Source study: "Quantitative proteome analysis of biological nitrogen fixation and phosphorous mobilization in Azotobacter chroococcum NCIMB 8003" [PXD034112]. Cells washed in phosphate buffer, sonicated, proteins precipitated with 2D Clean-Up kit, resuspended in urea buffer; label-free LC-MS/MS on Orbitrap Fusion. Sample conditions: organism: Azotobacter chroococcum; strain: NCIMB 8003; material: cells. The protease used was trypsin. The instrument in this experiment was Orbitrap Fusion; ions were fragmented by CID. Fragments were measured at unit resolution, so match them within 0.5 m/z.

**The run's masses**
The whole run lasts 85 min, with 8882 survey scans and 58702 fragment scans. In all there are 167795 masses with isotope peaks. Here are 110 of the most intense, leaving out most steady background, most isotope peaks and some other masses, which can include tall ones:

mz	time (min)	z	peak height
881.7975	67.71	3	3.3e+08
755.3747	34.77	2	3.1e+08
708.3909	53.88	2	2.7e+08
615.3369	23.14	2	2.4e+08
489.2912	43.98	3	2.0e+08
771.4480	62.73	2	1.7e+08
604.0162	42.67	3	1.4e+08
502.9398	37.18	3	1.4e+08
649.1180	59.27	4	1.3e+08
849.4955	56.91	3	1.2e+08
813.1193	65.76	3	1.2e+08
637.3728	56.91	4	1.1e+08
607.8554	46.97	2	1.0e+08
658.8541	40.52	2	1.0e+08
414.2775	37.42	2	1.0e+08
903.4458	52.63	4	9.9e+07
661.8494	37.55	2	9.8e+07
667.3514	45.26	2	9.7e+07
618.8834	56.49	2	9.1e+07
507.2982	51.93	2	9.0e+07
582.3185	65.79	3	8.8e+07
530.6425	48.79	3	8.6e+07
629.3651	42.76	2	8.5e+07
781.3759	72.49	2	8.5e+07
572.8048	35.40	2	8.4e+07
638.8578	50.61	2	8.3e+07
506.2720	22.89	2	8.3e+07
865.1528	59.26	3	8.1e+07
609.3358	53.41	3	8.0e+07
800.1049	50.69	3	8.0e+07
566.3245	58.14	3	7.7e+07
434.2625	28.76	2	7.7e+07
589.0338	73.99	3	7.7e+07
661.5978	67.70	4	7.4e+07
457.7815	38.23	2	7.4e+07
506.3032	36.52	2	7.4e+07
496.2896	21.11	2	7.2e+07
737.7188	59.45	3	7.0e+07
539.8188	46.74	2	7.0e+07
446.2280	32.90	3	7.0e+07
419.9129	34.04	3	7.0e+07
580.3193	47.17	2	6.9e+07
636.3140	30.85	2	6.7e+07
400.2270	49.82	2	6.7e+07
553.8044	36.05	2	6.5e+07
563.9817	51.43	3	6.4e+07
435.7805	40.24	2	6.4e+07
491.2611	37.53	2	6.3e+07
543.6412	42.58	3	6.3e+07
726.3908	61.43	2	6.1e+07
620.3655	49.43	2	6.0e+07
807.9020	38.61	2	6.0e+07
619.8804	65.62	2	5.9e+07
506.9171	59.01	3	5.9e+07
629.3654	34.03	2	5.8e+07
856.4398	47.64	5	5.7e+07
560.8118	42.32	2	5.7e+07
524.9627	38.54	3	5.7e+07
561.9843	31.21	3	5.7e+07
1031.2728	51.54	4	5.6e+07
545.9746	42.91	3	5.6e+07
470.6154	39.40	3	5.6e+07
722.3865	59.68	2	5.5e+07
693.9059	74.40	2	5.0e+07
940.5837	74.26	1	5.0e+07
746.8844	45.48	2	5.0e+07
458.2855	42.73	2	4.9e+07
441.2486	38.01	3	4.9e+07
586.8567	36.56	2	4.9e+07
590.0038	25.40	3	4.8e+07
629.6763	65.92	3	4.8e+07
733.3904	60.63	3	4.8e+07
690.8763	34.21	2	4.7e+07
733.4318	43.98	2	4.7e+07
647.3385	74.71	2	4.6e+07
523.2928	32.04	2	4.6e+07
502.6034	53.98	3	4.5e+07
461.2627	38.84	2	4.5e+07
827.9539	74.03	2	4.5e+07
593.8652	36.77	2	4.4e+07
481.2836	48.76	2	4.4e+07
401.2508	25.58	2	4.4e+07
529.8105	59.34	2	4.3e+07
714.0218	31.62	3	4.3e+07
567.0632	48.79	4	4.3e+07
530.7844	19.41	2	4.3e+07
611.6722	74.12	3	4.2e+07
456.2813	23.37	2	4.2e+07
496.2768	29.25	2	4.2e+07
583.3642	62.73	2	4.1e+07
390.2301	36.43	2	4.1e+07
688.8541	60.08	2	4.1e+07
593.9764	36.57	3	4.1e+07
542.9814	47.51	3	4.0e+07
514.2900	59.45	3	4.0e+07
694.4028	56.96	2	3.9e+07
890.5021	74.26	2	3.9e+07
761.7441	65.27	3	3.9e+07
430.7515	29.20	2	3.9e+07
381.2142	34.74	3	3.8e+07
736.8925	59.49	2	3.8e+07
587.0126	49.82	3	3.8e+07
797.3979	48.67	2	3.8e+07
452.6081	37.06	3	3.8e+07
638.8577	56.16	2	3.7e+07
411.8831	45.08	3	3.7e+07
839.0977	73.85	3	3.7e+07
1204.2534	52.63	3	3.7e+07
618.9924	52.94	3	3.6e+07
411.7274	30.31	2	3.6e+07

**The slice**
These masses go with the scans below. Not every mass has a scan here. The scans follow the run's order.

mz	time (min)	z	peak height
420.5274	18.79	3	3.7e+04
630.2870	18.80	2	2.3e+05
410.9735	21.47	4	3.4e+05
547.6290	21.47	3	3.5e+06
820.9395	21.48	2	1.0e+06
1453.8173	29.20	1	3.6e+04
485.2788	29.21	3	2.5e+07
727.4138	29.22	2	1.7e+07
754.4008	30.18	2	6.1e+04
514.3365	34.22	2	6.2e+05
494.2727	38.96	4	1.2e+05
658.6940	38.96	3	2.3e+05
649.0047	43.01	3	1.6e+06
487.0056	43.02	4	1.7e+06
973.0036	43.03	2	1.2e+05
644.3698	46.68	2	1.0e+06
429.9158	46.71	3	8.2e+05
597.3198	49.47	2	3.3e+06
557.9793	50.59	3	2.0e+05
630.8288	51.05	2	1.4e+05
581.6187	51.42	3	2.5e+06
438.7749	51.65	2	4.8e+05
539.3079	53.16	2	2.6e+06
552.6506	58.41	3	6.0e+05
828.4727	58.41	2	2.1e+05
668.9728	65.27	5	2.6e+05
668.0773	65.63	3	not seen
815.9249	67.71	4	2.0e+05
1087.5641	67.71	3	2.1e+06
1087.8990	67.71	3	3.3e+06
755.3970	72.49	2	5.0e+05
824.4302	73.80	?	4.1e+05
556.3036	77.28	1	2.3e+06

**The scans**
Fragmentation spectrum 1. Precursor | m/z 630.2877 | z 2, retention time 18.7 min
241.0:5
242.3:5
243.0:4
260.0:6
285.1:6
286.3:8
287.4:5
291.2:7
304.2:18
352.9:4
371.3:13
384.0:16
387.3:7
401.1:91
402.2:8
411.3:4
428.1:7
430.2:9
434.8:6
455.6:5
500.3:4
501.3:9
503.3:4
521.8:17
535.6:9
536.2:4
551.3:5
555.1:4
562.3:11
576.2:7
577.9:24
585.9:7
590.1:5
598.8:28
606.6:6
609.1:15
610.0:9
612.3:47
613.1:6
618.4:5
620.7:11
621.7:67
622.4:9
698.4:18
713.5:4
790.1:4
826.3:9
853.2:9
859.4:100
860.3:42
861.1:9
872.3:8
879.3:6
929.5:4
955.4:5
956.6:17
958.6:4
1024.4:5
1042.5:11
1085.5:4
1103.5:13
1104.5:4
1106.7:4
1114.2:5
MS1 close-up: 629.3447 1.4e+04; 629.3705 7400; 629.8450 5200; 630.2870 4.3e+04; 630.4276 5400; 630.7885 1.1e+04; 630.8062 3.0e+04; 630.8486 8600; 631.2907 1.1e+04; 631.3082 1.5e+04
Likeliest peptide: REDPAEEEER, very high, 99%
Fragment matches: y7+ 859.4, b3+ 401.1, precursor-H2O++ 621.7, y7+ 13C 860.3, b6+ 698.4, y2+ 304.2, y9+ 1103.5, y4+ 562.3, b3+ 13C 402.2, b5-H2O+ 551.3, y9+ 13C 1104.5

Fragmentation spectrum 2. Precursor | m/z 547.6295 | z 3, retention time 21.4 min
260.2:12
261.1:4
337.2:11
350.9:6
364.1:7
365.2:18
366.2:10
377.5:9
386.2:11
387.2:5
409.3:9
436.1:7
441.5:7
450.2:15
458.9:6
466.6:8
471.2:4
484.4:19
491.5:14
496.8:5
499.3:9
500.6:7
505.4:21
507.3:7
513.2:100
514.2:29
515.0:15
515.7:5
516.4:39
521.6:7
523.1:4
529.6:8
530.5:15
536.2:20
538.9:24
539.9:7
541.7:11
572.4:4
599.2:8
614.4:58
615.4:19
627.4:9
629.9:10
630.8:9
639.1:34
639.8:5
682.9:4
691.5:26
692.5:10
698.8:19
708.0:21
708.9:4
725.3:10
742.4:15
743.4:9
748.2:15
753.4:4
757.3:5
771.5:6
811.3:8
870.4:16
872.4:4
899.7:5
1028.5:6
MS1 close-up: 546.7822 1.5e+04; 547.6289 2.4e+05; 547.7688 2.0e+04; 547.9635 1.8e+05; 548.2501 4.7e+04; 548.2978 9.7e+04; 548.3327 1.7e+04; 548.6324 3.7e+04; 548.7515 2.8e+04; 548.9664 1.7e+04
Likeliest peptide: GAVHPHTAQQPQELK, very high, 99%
Fragment matches: y5+ 614.4, y11++ 639.1, b13++ 691.5, y5+ 13C 615.4, b4+ 365.2, y7+ 870.4, y6+ 742.4, b9++ 450.2, y2+ 260.2, b8++ 386.2, precursor-H2O+++ 541.7, y11-H2O++ 629.9, y6+ 13C 743.4, b6+ 599.2, b8+ 771.5, b8-H2O+ 753.4

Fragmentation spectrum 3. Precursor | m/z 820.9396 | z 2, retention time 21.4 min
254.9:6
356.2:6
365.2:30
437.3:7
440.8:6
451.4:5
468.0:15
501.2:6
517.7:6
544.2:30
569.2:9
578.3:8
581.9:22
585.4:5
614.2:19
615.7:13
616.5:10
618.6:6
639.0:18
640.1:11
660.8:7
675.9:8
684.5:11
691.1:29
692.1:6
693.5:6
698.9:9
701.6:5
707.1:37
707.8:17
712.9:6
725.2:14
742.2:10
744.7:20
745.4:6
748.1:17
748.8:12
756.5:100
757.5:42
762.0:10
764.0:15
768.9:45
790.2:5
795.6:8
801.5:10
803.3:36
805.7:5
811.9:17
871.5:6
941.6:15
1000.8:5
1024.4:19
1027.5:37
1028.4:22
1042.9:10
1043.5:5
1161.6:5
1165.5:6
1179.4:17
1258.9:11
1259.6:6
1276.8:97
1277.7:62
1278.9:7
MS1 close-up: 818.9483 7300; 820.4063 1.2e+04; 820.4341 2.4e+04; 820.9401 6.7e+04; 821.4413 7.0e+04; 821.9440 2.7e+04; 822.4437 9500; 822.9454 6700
Same neutral mass as scan 2, in a different charge state and at about the same time. The peaks in common include that scan's b4+, y5+, y6+ and y11++.
Likeliest peptide: GAVHPHTAQQPQELK, very high, 99%
Fragment matches: y11+ 1276.8, y11+ 13C 1277.7, b10+ 1027.5, b4+ 365.2, b10+ 13C 1028.4, y5+ 614.2, y11++ 639.0, y10+ 1179.4, precursor-H2O++ 811.9, b14++ or y13-H2O++ 748.1, y8+ 941.6, y6+ 742.2, y11-NH3+ 1259.6, a9+ 871.5, y10-H2O+ 1161.6

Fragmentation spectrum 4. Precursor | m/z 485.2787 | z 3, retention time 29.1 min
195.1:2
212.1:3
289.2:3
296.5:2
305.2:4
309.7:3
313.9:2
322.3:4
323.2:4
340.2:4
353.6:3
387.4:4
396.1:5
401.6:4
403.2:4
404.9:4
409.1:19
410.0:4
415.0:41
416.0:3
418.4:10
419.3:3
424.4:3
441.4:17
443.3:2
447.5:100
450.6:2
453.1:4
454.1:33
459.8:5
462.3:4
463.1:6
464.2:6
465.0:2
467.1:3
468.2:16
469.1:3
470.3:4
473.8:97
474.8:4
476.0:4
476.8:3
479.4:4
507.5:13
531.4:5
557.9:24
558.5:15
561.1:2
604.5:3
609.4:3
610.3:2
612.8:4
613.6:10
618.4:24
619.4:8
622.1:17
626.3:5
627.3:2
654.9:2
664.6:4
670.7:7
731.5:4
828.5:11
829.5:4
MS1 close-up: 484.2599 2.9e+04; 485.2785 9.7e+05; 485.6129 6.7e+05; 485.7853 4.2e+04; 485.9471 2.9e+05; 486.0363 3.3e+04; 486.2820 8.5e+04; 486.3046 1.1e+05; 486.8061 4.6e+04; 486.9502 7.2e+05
Likeliest peptide: NPQTGKPISIEAAK, very high, 99%
Fragment matches: y13+++ 447.5, y8++ 415.0, y6+ 618.4, y11++ 557.9, y13-H2O+++ or b4+ 441.4, y12++ 622.1, y10++ 507.5, y8+ 828.5, y4+ 418.4, y6+ 13C 619.4, y5+ 531.4, b6+ 626.3, y8+ 13C 829.5, b3+ 340.2, y7+ 731.5, b9++ 462.3, y3+ 289.2, b6-NH3+ 609.4, b2+ 212.1, y4+ 13C 419.3, b6+ 13C 627.3, b2-NH3+ 195.1

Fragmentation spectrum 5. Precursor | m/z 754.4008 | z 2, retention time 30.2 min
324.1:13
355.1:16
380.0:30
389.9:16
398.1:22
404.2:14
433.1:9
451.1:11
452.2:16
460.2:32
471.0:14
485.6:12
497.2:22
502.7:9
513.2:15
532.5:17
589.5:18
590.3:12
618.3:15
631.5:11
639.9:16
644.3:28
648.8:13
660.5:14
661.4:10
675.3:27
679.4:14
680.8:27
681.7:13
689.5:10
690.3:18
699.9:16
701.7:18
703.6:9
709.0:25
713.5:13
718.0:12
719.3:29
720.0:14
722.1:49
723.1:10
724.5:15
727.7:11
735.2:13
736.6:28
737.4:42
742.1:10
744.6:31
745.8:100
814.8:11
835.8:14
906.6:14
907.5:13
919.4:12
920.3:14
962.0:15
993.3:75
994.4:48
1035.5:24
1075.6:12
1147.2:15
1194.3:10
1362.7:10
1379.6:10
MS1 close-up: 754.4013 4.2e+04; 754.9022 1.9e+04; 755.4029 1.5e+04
Likeliest peptide: EGQTVSFVAEKGQK, very high, 99%
Fragment matches: y9+ 993.3, y9+ 13C 994.4, y4+ 460.2, b4-H2O+ 398.1, b5-H2O+ or y9++ 497.2, y8+ 906.6, y6+ 660.5, b9+ 919.4

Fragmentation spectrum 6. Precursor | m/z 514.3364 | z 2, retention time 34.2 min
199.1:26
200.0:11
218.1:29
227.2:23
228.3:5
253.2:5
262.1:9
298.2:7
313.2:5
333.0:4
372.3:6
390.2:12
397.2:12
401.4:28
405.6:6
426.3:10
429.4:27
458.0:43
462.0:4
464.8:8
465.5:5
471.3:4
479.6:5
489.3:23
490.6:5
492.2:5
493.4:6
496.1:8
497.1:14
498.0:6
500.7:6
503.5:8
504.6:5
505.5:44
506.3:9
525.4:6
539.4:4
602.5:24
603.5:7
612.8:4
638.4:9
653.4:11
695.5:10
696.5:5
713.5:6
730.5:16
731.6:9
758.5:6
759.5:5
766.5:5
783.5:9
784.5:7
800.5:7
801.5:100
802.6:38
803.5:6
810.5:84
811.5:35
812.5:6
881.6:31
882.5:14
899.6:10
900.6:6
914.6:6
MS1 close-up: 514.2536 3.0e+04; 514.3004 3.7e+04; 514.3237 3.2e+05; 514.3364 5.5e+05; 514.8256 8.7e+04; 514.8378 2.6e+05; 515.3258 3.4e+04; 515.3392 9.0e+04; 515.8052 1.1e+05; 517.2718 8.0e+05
Likeliest peptide: ILAQLVKDK, very high, 99%
Fragment matches: y7+ 801.5, precursor-H2O++ 505.5, y8++ 458.0, y7+ 13C 802.6, b8+ 881.6, y7++ 401.4, a2+ 199.1, y5+ 602.5, b2+ 227.2, y4+ 489.3, y6+ 730.5, b8+ 13C 882.5, y3+ 390.2, b4+ 426.3, y6+ 13C 731.6, y2+ 262.1, b6+ 638.4, y7-H2O+ 783.5, b3+ 298.2, y5+ 13C 603.5, y8+ 914.6, y6-NH3+ 713.5, y3-H2O+ 372.3, b7+ 766.5, b5+ 539.4, y4-H2O+ 471.3

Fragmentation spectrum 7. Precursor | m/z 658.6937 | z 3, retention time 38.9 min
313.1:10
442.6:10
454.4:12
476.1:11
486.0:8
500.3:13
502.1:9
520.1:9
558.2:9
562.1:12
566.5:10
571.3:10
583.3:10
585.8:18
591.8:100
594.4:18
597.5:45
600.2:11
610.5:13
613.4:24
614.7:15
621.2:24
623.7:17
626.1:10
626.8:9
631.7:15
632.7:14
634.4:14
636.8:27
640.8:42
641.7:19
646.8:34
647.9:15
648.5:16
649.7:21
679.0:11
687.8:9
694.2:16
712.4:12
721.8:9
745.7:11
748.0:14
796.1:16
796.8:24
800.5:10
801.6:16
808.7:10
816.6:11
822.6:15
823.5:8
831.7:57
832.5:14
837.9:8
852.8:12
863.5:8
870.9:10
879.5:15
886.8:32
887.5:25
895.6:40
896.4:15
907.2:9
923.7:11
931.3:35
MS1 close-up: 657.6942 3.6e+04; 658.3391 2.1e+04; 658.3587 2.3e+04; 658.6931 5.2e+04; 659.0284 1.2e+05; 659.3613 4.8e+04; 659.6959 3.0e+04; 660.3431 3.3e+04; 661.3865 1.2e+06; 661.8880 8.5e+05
Likeliest peptide: IAQATDEHGLLLVHTGNGK, very high, 99%
Fragment matches: y16++ 831.7, y17+++ 597.5, y17++ 895.6, y18++ 931.3, y6+ 613.4, y15++ 796.1, y7+ 712.4, b6+ 600.2, y5+ 476.1, y14++ 745.7, b3+ 313.1, b15++ 800.5, y13++ 687.8

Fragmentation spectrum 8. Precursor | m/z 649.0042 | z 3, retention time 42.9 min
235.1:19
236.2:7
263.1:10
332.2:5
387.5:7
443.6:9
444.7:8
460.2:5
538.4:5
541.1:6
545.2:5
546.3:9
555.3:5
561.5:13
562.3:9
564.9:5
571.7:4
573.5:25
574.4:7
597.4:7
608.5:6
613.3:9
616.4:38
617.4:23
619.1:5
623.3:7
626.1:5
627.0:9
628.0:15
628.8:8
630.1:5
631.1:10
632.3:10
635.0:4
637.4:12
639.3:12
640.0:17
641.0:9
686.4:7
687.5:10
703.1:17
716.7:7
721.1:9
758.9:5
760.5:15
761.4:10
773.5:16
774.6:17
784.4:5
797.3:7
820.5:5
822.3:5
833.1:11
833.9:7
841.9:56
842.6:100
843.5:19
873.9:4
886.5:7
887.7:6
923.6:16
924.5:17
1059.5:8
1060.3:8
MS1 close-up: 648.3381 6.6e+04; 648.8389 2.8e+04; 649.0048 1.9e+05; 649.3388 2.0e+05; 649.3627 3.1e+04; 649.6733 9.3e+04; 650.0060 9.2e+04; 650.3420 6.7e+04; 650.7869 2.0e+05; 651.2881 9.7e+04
Likeliest peptide: VYYDKDC[Carbamidomethyl]DLSIIQGKK, very high, 99%
Fragment matches: y14++ 841.9, y15+++ 616.4, y5+ 573.5, a2+ 235.1, y12++ 703.1, y15++ 923.6, y7+ 773.5, y13++ 760.5, y11++ 639.3, y14-H2O++ 833.1, b2+ 263.1, y8++ 443.6, b8+ 1059.5, y6+ 686.4, y5+ 13C 574.4, y8+ 886.5, b4+ 541.1, b6+ 784.4, y3+ 332.2, y5-H2O+ 555.3, y4+ 460.2

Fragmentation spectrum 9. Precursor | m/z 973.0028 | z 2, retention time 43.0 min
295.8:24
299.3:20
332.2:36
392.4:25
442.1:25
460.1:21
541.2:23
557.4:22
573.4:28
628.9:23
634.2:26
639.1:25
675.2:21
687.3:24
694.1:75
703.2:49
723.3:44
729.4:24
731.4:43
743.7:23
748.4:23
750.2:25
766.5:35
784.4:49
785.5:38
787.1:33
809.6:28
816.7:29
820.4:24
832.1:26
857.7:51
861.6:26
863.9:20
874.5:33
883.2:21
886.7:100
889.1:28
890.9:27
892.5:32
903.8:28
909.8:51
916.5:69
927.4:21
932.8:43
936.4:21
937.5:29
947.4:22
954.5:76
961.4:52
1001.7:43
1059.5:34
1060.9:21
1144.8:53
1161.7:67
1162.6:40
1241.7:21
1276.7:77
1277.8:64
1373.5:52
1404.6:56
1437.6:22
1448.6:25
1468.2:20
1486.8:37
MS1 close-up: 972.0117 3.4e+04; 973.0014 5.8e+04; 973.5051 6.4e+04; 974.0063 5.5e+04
Same neutral mass as scan 8, at another charge and at about the same time. Shared peaks include scan 8's b4+, b6+, b8+, y3+, y5+, y8+, y11++ and y12++.
Likeliest peptide: VYYDKDC[Carbamidomethyl]DLSIIQGKK, very high, 99%
Fragment matches: y8+ 886.7, y11+ 1276.7, a7+ 916.5, y10+ 1161.7, y11+ 13C 1277.8, y12+ 1404.6, y12++ 703.2, b6+ 784.4, y9+ 1001.7, y10+ 13C 1162.6, y3+ 332.2, b8+ 1059.5, y5+ 573.4, y11++ 639.1, b4+ 541.2, b7-NH3+ 927.4

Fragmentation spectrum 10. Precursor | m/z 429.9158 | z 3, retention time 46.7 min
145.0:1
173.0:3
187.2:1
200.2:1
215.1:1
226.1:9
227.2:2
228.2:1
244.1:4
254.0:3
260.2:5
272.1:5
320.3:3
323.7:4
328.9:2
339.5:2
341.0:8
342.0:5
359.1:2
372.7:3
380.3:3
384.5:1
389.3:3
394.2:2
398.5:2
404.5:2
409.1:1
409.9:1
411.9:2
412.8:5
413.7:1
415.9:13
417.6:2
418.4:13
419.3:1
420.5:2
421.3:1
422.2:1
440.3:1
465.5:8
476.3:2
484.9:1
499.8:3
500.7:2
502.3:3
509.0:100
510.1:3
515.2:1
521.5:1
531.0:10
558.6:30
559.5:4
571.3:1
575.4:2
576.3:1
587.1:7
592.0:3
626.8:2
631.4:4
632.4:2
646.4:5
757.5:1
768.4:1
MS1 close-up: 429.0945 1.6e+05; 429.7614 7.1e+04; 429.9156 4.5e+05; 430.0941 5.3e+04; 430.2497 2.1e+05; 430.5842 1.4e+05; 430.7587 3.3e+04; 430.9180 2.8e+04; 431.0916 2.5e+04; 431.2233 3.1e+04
Likeliest peptide: DGVSVAKEIELK, very high, 99%
Fragment matches: y9++ 509.0, y10++ 558.6, y7++ 415.9, y8++ 465.5, b3+ 272.1, y2+ 260.2, y5+ 631.4, a3+ 244.1, y6++ 380.3, y3+ 389.3, y4+ 502.3, b2+ 173.0, y5+ 13C 632.4

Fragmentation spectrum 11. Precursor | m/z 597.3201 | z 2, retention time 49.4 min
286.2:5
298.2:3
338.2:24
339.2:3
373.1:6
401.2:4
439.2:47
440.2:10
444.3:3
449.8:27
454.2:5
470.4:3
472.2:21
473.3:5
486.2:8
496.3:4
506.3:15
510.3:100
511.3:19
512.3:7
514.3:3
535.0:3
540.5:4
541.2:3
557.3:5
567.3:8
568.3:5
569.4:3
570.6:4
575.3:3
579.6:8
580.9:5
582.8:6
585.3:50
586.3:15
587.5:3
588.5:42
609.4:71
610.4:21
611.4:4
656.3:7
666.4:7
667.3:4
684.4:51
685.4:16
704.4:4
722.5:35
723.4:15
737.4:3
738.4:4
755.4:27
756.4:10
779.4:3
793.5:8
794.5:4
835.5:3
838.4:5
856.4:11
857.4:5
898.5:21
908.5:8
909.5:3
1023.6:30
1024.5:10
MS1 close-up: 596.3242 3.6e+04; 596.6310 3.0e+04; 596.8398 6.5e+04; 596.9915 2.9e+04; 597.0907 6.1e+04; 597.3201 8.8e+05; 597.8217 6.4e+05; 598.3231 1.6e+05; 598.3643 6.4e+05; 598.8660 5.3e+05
Likeliest peptide: AVDDALVATYR, very high, 99%
Fragment matches: y4+ 510.3, y5+ 609.4, b7+ 684.4, b6+ 585.3, y3+ 439.2, precursor-H2O++ 588.5, y6+ 722.5, y9+ 1023.6, b8+ 755.4, y2+ 338.2, y5+ 13C 610.4, b5+ 472.2, y4+ 13C 511.3, b7+ 13C 685.4, y6+ 13C 723.4, b6+ 13C 586.3, b9+ 856.4, y3+ 13C 440.2, b8+ 13C 756.4, y9+ 13C 1024.5, y7+ 793.5, b6-H2O+ 567.3, y8+ 908.5, b7-H2O+ 666.4, b9+ 13C 857.4, b5-H2O+ 454.2, b5+ 13C 473.3, b9-H2O+ 838.4, b3+ 286.2, b4+ 401.2, y6-H2O+ 704.4, y7+ 13C 794.5, b7-H2O+ 13C 667.3, b8-H2O+ 737.4, a5+ 444.3, y8+ 13C 909.5

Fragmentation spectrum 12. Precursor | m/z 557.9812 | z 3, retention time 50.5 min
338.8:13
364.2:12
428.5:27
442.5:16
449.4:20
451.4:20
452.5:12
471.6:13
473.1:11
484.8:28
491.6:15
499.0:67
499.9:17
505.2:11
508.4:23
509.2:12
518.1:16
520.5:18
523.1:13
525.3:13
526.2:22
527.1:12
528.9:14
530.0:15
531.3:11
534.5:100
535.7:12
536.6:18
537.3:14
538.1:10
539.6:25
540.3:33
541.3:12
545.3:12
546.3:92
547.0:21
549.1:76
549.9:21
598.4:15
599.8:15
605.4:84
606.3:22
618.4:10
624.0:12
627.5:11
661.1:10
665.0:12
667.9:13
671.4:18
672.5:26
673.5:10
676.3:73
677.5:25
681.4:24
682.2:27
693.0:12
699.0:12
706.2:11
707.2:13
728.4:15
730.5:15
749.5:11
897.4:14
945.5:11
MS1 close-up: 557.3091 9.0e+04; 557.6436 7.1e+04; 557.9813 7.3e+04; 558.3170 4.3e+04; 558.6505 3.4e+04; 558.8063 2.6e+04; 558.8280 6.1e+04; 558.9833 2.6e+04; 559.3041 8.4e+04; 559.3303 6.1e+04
Likeliest peptide: IRDGGVLADVAPTM[Oxidation]LK, high, 90%
Fragment matches: b11++ 534.5, y5+ 605.4, y6+ 676.3, b10++ 499.0, y6+ 13C 677.5, y4+ 508.4, y5+ 13C 606.3, b9++ 449.4, b6+ 598.4, b9+ 897.4, b14++ 707.2

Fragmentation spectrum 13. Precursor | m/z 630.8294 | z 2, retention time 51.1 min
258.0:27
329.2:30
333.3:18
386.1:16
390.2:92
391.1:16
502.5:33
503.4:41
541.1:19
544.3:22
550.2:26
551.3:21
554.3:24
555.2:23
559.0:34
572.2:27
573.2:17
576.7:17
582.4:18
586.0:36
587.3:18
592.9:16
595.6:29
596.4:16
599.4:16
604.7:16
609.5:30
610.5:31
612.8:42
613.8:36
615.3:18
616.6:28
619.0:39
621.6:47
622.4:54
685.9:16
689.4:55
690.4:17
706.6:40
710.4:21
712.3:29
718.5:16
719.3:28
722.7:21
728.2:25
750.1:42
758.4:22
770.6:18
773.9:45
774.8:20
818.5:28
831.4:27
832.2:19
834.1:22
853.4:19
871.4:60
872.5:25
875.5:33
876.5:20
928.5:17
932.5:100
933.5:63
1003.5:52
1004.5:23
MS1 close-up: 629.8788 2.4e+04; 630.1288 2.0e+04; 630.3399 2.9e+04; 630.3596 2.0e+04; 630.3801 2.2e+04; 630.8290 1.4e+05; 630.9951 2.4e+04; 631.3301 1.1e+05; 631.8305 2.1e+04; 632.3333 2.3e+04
Likeliest peptide: SGLAGGEWIGSAR, very high, 99%
Fragment matches: y9+ 932.5, y4+ 390.2, y9+ 13C 933.5, b9+ 871.4, y6+ 689.4, y10+ 1003.5, precursor-H2O++ 621.6, y5+ 503.4, y11++ 559.0, y8+ 875.5, y10++ 502.5, b4+ 329.2, y7+ 818.5, b9+ 13C 872.5, b7-H2O+ 554.3, y10+ 13C 1004.5, b8+ 758.4, y8+ 13C 876.5, b9-H2O+ 853.4, y12++ 587.3, y3+ 333.3, y6+ 13C 690.4, b10+ 928.5, b5+ 386.1, y4+ 13C 391.1

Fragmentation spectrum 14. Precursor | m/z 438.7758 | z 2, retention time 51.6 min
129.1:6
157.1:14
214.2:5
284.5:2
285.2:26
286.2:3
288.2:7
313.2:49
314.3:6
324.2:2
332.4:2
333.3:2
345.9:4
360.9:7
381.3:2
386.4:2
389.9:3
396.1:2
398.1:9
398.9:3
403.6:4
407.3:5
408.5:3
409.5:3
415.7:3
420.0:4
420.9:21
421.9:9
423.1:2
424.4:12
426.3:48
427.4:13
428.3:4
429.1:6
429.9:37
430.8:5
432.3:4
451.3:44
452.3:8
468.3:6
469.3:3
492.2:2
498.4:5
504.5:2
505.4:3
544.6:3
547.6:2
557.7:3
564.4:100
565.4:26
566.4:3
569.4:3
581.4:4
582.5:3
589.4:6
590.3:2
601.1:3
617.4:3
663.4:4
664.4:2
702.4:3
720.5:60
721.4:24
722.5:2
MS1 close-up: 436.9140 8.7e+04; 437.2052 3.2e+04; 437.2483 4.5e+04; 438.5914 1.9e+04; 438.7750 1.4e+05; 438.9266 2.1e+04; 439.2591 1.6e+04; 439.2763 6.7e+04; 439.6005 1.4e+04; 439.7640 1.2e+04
Likeliest peptide: GVGVLYLR, high, 95%
Fragment matches: y4+ 564.4, y6+ 720.5, b4+ 313.2, b5+ 426.3, y3+ 451.3, precursor-H2O++ 429.9, y4+ 13C 565.4, a4+ 285.2, y6+ 13C 721.4, b2+ 157.1, b5+ 13C 427.4, y3+ 13C 452.3, y2+ 288.2, a2+ 129.1, b6+ 589.4, b3+ 214.2, y5+ 663.4, b7+ 702.4, y5+ 13C 664.4, b6+ 13C 590.3

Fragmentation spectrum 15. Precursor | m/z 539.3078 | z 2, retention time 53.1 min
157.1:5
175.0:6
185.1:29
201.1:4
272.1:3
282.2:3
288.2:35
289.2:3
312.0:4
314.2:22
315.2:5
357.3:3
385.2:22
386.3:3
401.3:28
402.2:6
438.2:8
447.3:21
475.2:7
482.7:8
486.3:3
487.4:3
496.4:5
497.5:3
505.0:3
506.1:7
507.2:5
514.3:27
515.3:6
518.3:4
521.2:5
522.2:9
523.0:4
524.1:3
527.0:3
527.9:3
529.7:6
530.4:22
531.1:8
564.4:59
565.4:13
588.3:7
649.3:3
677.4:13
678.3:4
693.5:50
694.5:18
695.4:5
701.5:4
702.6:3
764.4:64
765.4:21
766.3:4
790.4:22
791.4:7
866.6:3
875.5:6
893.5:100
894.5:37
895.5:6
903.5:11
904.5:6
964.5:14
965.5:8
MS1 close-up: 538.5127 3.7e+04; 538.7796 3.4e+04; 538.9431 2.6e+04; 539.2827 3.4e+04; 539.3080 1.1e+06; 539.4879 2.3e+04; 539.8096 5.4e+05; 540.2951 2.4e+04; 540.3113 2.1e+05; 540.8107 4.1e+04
Likeliest peptide: LAEAEYLLR, very high, 99%
Fragment matches: y7+ 893.5, y6+ 764.4, y4+ 564.4, y5+ 693.5, y7+ 13C 894.5, y2+ 288.2, b2+ 185.1, y3+ 401.3, b5+ 514.3, b3+ 314.2, precursor-H2O++ 530.4, b4+ 385.2, b7+ 790.4, y7++ 447.3, y6+ 13C 765.4, y5+ 13C 694.5, y8+ 964.5, b6+ 677.4, y4+ 13C 565.4, b8+ 903.5, y8++ 482.7, y8+ 13C 965.5, b7+ 13C 791.4, b8+ 13C 904.5, y1+ 175.0, y3+ 13C 402.2, b5+ 13C 515.3, b6+ 13C 678.3, a6+ 649.3, a5+ 486.3, b4+ 13C 386.3

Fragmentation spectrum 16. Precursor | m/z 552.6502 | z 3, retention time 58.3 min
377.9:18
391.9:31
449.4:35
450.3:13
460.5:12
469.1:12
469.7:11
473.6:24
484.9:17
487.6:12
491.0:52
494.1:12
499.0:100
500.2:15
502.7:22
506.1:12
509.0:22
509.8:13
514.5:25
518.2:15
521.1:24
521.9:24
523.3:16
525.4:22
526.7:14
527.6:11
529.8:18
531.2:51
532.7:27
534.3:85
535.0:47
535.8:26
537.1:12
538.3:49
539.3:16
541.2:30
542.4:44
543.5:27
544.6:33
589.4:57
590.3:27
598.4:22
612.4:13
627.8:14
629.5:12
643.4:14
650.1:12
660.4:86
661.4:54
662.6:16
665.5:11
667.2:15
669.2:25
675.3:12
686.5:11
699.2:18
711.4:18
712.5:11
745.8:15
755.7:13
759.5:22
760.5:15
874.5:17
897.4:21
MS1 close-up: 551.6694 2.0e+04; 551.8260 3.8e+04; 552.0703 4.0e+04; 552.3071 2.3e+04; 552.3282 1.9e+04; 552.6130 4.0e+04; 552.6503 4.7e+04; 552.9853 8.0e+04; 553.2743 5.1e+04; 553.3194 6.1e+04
Against scan 12, the neutral mass is about 15.99 Da lighter. Recurring here: that scan's b6+, b9+, b9++, b10++ and b11++. Shifted by that mass, divided by the ion's charge: that scan's b14++ to 699.2, y5+ to 589.4, y6+ to 660.4.
Likeliest peptide: IRDGGVLADVAPTMLK, very high, 99%
Fragment matches: b10++ 499.0, y6+ 660.4, b11++ 534.3, y5+ 589.4, b9++ 449.4, b8++ 391.9, y5+ 13C 590.3, y7+ 759.5, b6+ 598.4, b9+ 897.4, b14++ 699.2, b7+ 711.4, y10++ 529.8, y8+ 874.5, b15++ 755.7

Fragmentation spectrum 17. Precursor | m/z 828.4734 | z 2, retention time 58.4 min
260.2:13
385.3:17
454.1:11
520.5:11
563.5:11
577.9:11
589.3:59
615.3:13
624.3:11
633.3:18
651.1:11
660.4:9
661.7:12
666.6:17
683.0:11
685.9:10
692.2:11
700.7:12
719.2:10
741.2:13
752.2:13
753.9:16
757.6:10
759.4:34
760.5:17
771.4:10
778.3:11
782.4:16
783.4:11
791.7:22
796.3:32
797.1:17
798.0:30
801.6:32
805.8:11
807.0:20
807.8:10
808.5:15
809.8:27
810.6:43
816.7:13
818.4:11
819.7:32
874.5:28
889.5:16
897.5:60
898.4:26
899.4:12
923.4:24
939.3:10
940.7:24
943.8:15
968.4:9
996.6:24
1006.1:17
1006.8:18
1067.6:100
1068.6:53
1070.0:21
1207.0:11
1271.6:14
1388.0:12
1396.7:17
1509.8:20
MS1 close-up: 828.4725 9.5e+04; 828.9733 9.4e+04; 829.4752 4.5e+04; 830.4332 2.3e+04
Same neutral mass as scan 16, at another charge and at about the same time. Shared peaks include that scan's b9+, y5+, y6+, y7+ and y8+.
Likeliest peptide: IRDGGVLADVAPTMLK, very high, 99%
Fragment matches: b11+ 1067.6, b9+ 897.5, y5+ 589.3, b11+ 13C 1068.6, y7+ 759.4, precursor-H2O++ 819.7, y8+ 874.5, b9+ 13C 898.4, b10+ 996.6, b15+ 1509.8, b13++ 633.3, b14+ 1396.7, b3+ 385.3, y7+ 13C 760.5, b8+ 782.4, y13+ 1271.6, y2+ 260.2, b8+ 13C 783.4, y6+ 660.4

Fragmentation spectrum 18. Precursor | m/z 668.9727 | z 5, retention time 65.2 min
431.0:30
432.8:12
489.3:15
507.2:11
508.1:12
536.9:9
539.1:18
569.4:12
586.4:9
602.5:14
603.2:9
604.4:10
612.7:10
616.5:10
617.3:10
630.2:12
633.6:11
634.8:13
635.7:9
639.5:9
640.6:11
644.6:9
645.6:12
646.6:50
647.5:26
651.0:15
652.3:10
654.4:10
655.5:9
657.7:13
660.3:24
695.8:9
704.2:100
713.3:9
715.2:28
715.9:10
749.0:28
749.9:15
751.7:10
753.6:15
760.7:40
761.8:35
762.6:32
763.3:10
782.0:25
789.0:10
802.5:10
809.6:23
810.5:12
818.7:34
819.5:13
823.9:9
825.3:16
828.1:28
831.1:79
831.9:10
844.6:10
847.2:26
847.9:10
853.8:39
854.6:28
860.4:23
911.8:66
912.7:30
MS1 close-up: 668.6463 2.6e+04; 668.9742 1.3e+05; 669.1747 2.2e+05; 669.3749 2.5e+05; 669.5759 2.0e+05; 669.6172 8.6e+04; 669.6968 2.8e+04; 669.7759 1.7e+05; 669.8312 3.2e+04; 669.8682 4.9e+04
Likeliest peptide: none found

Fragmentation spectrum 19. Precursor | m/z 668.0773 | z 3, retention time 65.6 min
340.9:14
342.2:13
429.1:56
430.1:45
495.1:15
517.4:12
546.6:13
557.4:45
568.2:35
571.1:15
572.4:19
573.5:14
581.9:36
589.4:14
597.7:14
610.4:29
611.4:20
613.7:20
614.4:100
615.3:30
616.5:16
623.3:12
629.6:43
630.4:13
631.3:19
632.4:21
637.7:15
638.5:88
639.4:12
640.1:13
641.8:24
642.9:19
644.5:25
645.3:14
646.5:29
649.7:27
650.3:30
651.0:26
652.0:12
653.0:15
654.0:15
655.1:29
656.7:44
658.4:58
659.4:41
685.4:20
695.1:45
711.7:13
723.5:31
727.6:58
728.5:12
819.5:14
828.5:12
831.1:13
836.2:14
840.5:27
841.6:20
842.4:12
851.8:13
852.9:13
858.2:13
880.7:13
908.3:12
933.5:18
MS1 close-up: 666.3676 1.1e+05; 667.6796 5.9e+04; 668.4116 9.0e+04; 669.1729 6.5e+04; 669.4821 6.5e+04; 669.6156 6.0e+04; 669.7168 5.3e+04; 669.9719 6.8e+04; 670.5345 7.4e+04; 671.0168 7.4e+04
Likeliest peptide: SVNPRQVVNPALIGGLVIR, very high, 99%
Fragment matches: y6+ 614.4, b12++ 638.5, y7+ 727.6, b13++ 695.1, y5+ 557.4, b11++ 581.9, y16+++ 568.2, b14++ 723.5, y6+ 13C 615.3, y8+ 840.5, b10++ 546.6, y16++ 851.8, b17++ 858.2, y7+ 13C 728.5

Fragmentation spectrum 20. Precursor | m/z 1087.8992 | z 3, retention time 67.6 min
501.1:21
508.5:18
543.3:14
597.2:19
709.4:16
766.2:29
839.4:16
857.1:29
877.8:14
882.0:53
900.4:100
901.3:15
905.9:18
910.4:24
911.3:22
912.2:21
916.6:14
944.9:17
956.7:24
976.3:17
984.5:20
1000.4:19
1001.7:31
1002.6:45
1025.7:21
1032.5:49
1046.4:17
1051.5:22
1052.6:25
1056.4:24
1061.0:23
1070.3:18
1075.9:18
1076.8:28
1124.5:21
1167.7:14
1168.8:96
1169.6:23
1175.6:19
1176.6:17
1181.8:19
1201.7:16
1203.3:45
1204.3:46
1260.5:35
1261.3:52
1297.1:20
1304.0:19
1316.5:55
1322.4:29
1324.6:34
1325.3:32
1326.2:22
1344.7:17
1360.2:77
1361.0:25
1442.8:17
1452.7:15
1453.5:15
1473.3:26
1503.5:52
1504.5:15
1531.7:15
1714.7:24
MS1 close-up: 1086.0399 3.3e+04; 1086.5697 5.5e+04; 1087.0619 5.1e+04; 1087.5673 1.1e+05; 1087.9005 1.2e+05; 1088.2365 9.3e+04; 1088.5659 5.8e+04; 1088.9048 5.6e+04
Likeliest peptide: QQTGQAQN[Deamidated]ASALYQQLLDTSLTPSGKPDTAK, very low, 25% or QQTGQAQNASALYQQ[Deamidated]LLDTSLTPSGKPDTAK, very low, 25% or QQTGQAQNASALYQ[Deamidated]QLLDTSLTPSGKPDTAK, very low, 25%
Positional isomers that this scan does not fully resolve.
Fragment matches, taking the likeliest candidate: y9+ 900.4, y26++ 1360.2, y29++ 1503.5, y23++ 1203.3, y29+++ 1002.6, y24++ 1260.5, y25++ 1324.6, y10+ 1001.7, y15++ 766.2, b9-H2O+ 910.4, y21++ 1124.5, y10-NH3+ 984.5, b6-NH3+ 597.2, b22++ 1181.8, y12+ 1201.7, y14++ 709.4, b8-H2O+ 839.4, y28++ 1452.7, y9+ 13C 901.3, y22++ 1167.7, b5+ 543.3

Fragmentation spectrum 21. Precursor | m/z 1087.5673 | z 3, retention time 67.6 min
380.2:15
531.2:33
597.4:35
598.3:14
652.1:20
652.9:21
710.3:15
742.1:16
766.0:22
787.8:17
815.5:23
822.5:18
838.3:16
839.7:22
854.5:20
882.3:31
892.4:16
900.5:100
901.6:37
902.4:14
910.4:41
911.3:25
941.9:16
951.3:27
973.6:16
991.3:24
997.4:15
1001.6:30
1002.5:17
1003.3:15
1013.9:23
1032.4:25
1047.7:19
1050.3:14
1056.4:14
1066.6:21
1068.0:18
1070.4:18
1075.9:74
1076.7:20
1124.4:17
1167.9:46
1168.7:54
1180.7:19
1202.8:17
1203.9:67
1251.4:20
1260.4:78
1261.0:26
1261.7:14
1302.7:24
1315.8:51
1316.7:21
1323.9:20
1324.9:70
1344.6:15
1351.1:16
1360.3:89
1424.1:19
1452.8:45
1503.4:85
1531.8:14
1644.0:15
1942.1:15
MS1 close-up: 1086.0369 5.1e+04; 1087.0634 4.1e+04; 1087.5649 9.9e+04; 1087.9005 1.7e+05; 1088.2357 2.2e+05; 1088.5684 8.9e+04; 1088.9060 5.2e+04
Likeliest peptide: QQTGQAQNASALYQQLLDTSLTPSGKPDTAK, high, 90%
Fragment matches: y9+ 900.5, y24++ 1260.4, y22++ 1167.9, b9-NH3+ 910.4, y9+ 13C 901.6, y5+ 531.2, y10+ 1001.6, y19++ 1032.4, b9-NH3+ 13C 911.3, y13+ 1302.7, y15++ 766.0, y24-H2O++ 1251.4, y13++ 652.1, y27++ 1424.1, b12-H2O+ 1180.7, y16++ 822.5, y10+ 13C 1002.5, y21++ 1124.4, b7+ 742.1, b8-H2O+ 838.3, y16+ 1644.0, b10-NH3+ 997.4, b13-NH3+ 1344.6

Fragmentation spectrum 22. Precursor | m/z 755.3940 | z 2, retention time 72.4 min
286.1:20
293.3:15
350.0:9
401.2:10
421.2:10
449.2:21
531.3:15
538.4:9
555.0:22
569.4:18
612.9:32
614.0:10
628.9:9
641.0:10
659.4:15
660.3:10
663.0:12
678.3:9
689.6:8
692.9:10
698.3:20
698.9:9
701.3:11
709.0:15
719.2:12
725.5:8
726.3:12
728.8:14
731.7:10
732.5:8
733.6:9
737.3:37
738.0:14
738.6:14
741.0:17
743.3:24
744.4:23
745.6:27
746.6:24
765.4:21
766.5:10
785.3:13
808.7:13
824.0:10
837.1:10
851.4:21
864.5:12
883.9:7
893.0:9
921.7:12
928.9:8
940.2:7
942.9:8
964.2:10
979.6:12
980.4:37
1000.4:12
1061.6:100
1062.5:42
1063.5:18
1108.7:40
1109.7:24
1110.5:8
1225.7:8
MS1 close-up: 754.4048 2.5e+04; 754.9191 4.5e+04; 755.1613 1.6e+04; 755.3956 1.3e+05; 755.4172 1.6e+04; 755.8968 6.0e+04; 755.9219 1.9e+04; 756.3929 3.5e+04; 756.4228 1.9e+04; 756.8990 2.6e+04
Likeliest peptide: VGEYPITPDFMLK, high, 90%
Fragment matches: y9+ 1061.6, y9+ 13C 1062.5, y10++ 612.9, b4+ 449.2, y7+ 851.4, b3+ 286.1, b6+ 659.4, y9++ 531.3, a4+ 421.2, y4+ 538.4

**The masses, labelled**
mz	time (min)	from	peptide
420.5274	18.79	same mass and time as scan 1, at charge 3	REDPAEEEER
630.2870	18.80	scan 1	REDPAEEEER
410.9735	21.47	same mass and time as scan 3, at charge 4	GAVHPHTAQQPQELK
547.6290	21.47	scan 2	GAVHPHTAQQPQELK
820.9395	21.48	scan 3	GAVHPHTAQQPQELK
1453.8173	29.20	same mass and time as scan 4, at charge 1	NPQTGKPISIEAAK
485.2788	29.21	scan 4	NPQTGKPISIEAAK
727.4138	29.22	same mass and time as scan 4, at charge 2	NPQTGKPISIEAAK
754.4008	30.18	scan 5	EGQTVSFVAEKGQK
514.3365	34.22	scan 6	ILAQLVKDK
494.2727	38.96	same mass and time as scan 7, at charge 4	IAQATDEHGLLLVHTGNGK
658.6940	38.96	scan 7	IAQATDEHGLLLVHTGNGK
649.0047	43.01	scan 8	VYYDKDC[Carbamidomethyl]DLSIIQGKK
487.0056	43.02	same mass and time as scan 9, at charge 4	VYYDKDC[Carbamidomethyl]DLSIIQGKK
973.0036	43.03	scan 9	VYYDKDC[Carbamidomethyl]DLSIIQGKK
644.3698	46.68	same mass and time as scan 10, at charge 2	DGVSVAKEIELK
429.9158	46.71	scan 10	DGVSVAKEIELK
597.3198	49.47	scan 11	AVDDALVATYR
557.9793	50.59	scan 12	IRDGGVLADVAPTM[Oxidation]LK
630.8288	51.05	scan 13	SGLAGGEWIGSAR
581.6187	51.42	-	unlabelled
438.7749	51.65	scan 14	GVGVLYLR
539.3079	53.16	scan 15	LAEAEYLLR
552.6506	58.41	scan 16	IRDGGVLADVAPTMLK
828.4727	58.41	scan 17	IRDGGVLADVAPTMLK
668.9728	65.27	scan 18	unlabelled
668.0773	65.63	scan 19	SVNPRQVVNPALIGGLVIR
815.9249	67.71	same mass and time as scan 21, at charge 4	QQTGQAQNASALYQQLLDTSLTPSGKPDTAK
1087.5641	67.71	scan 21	QQTGQAQNASALYQQLLDTSLTPSGKPDTAK
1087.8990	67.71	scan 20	QQTGQAQN[Deamidated]ASALYQQLLDTSLTPSGKPDTAK (only a guess)
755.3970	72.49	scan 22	VGEYPITPDFMLK
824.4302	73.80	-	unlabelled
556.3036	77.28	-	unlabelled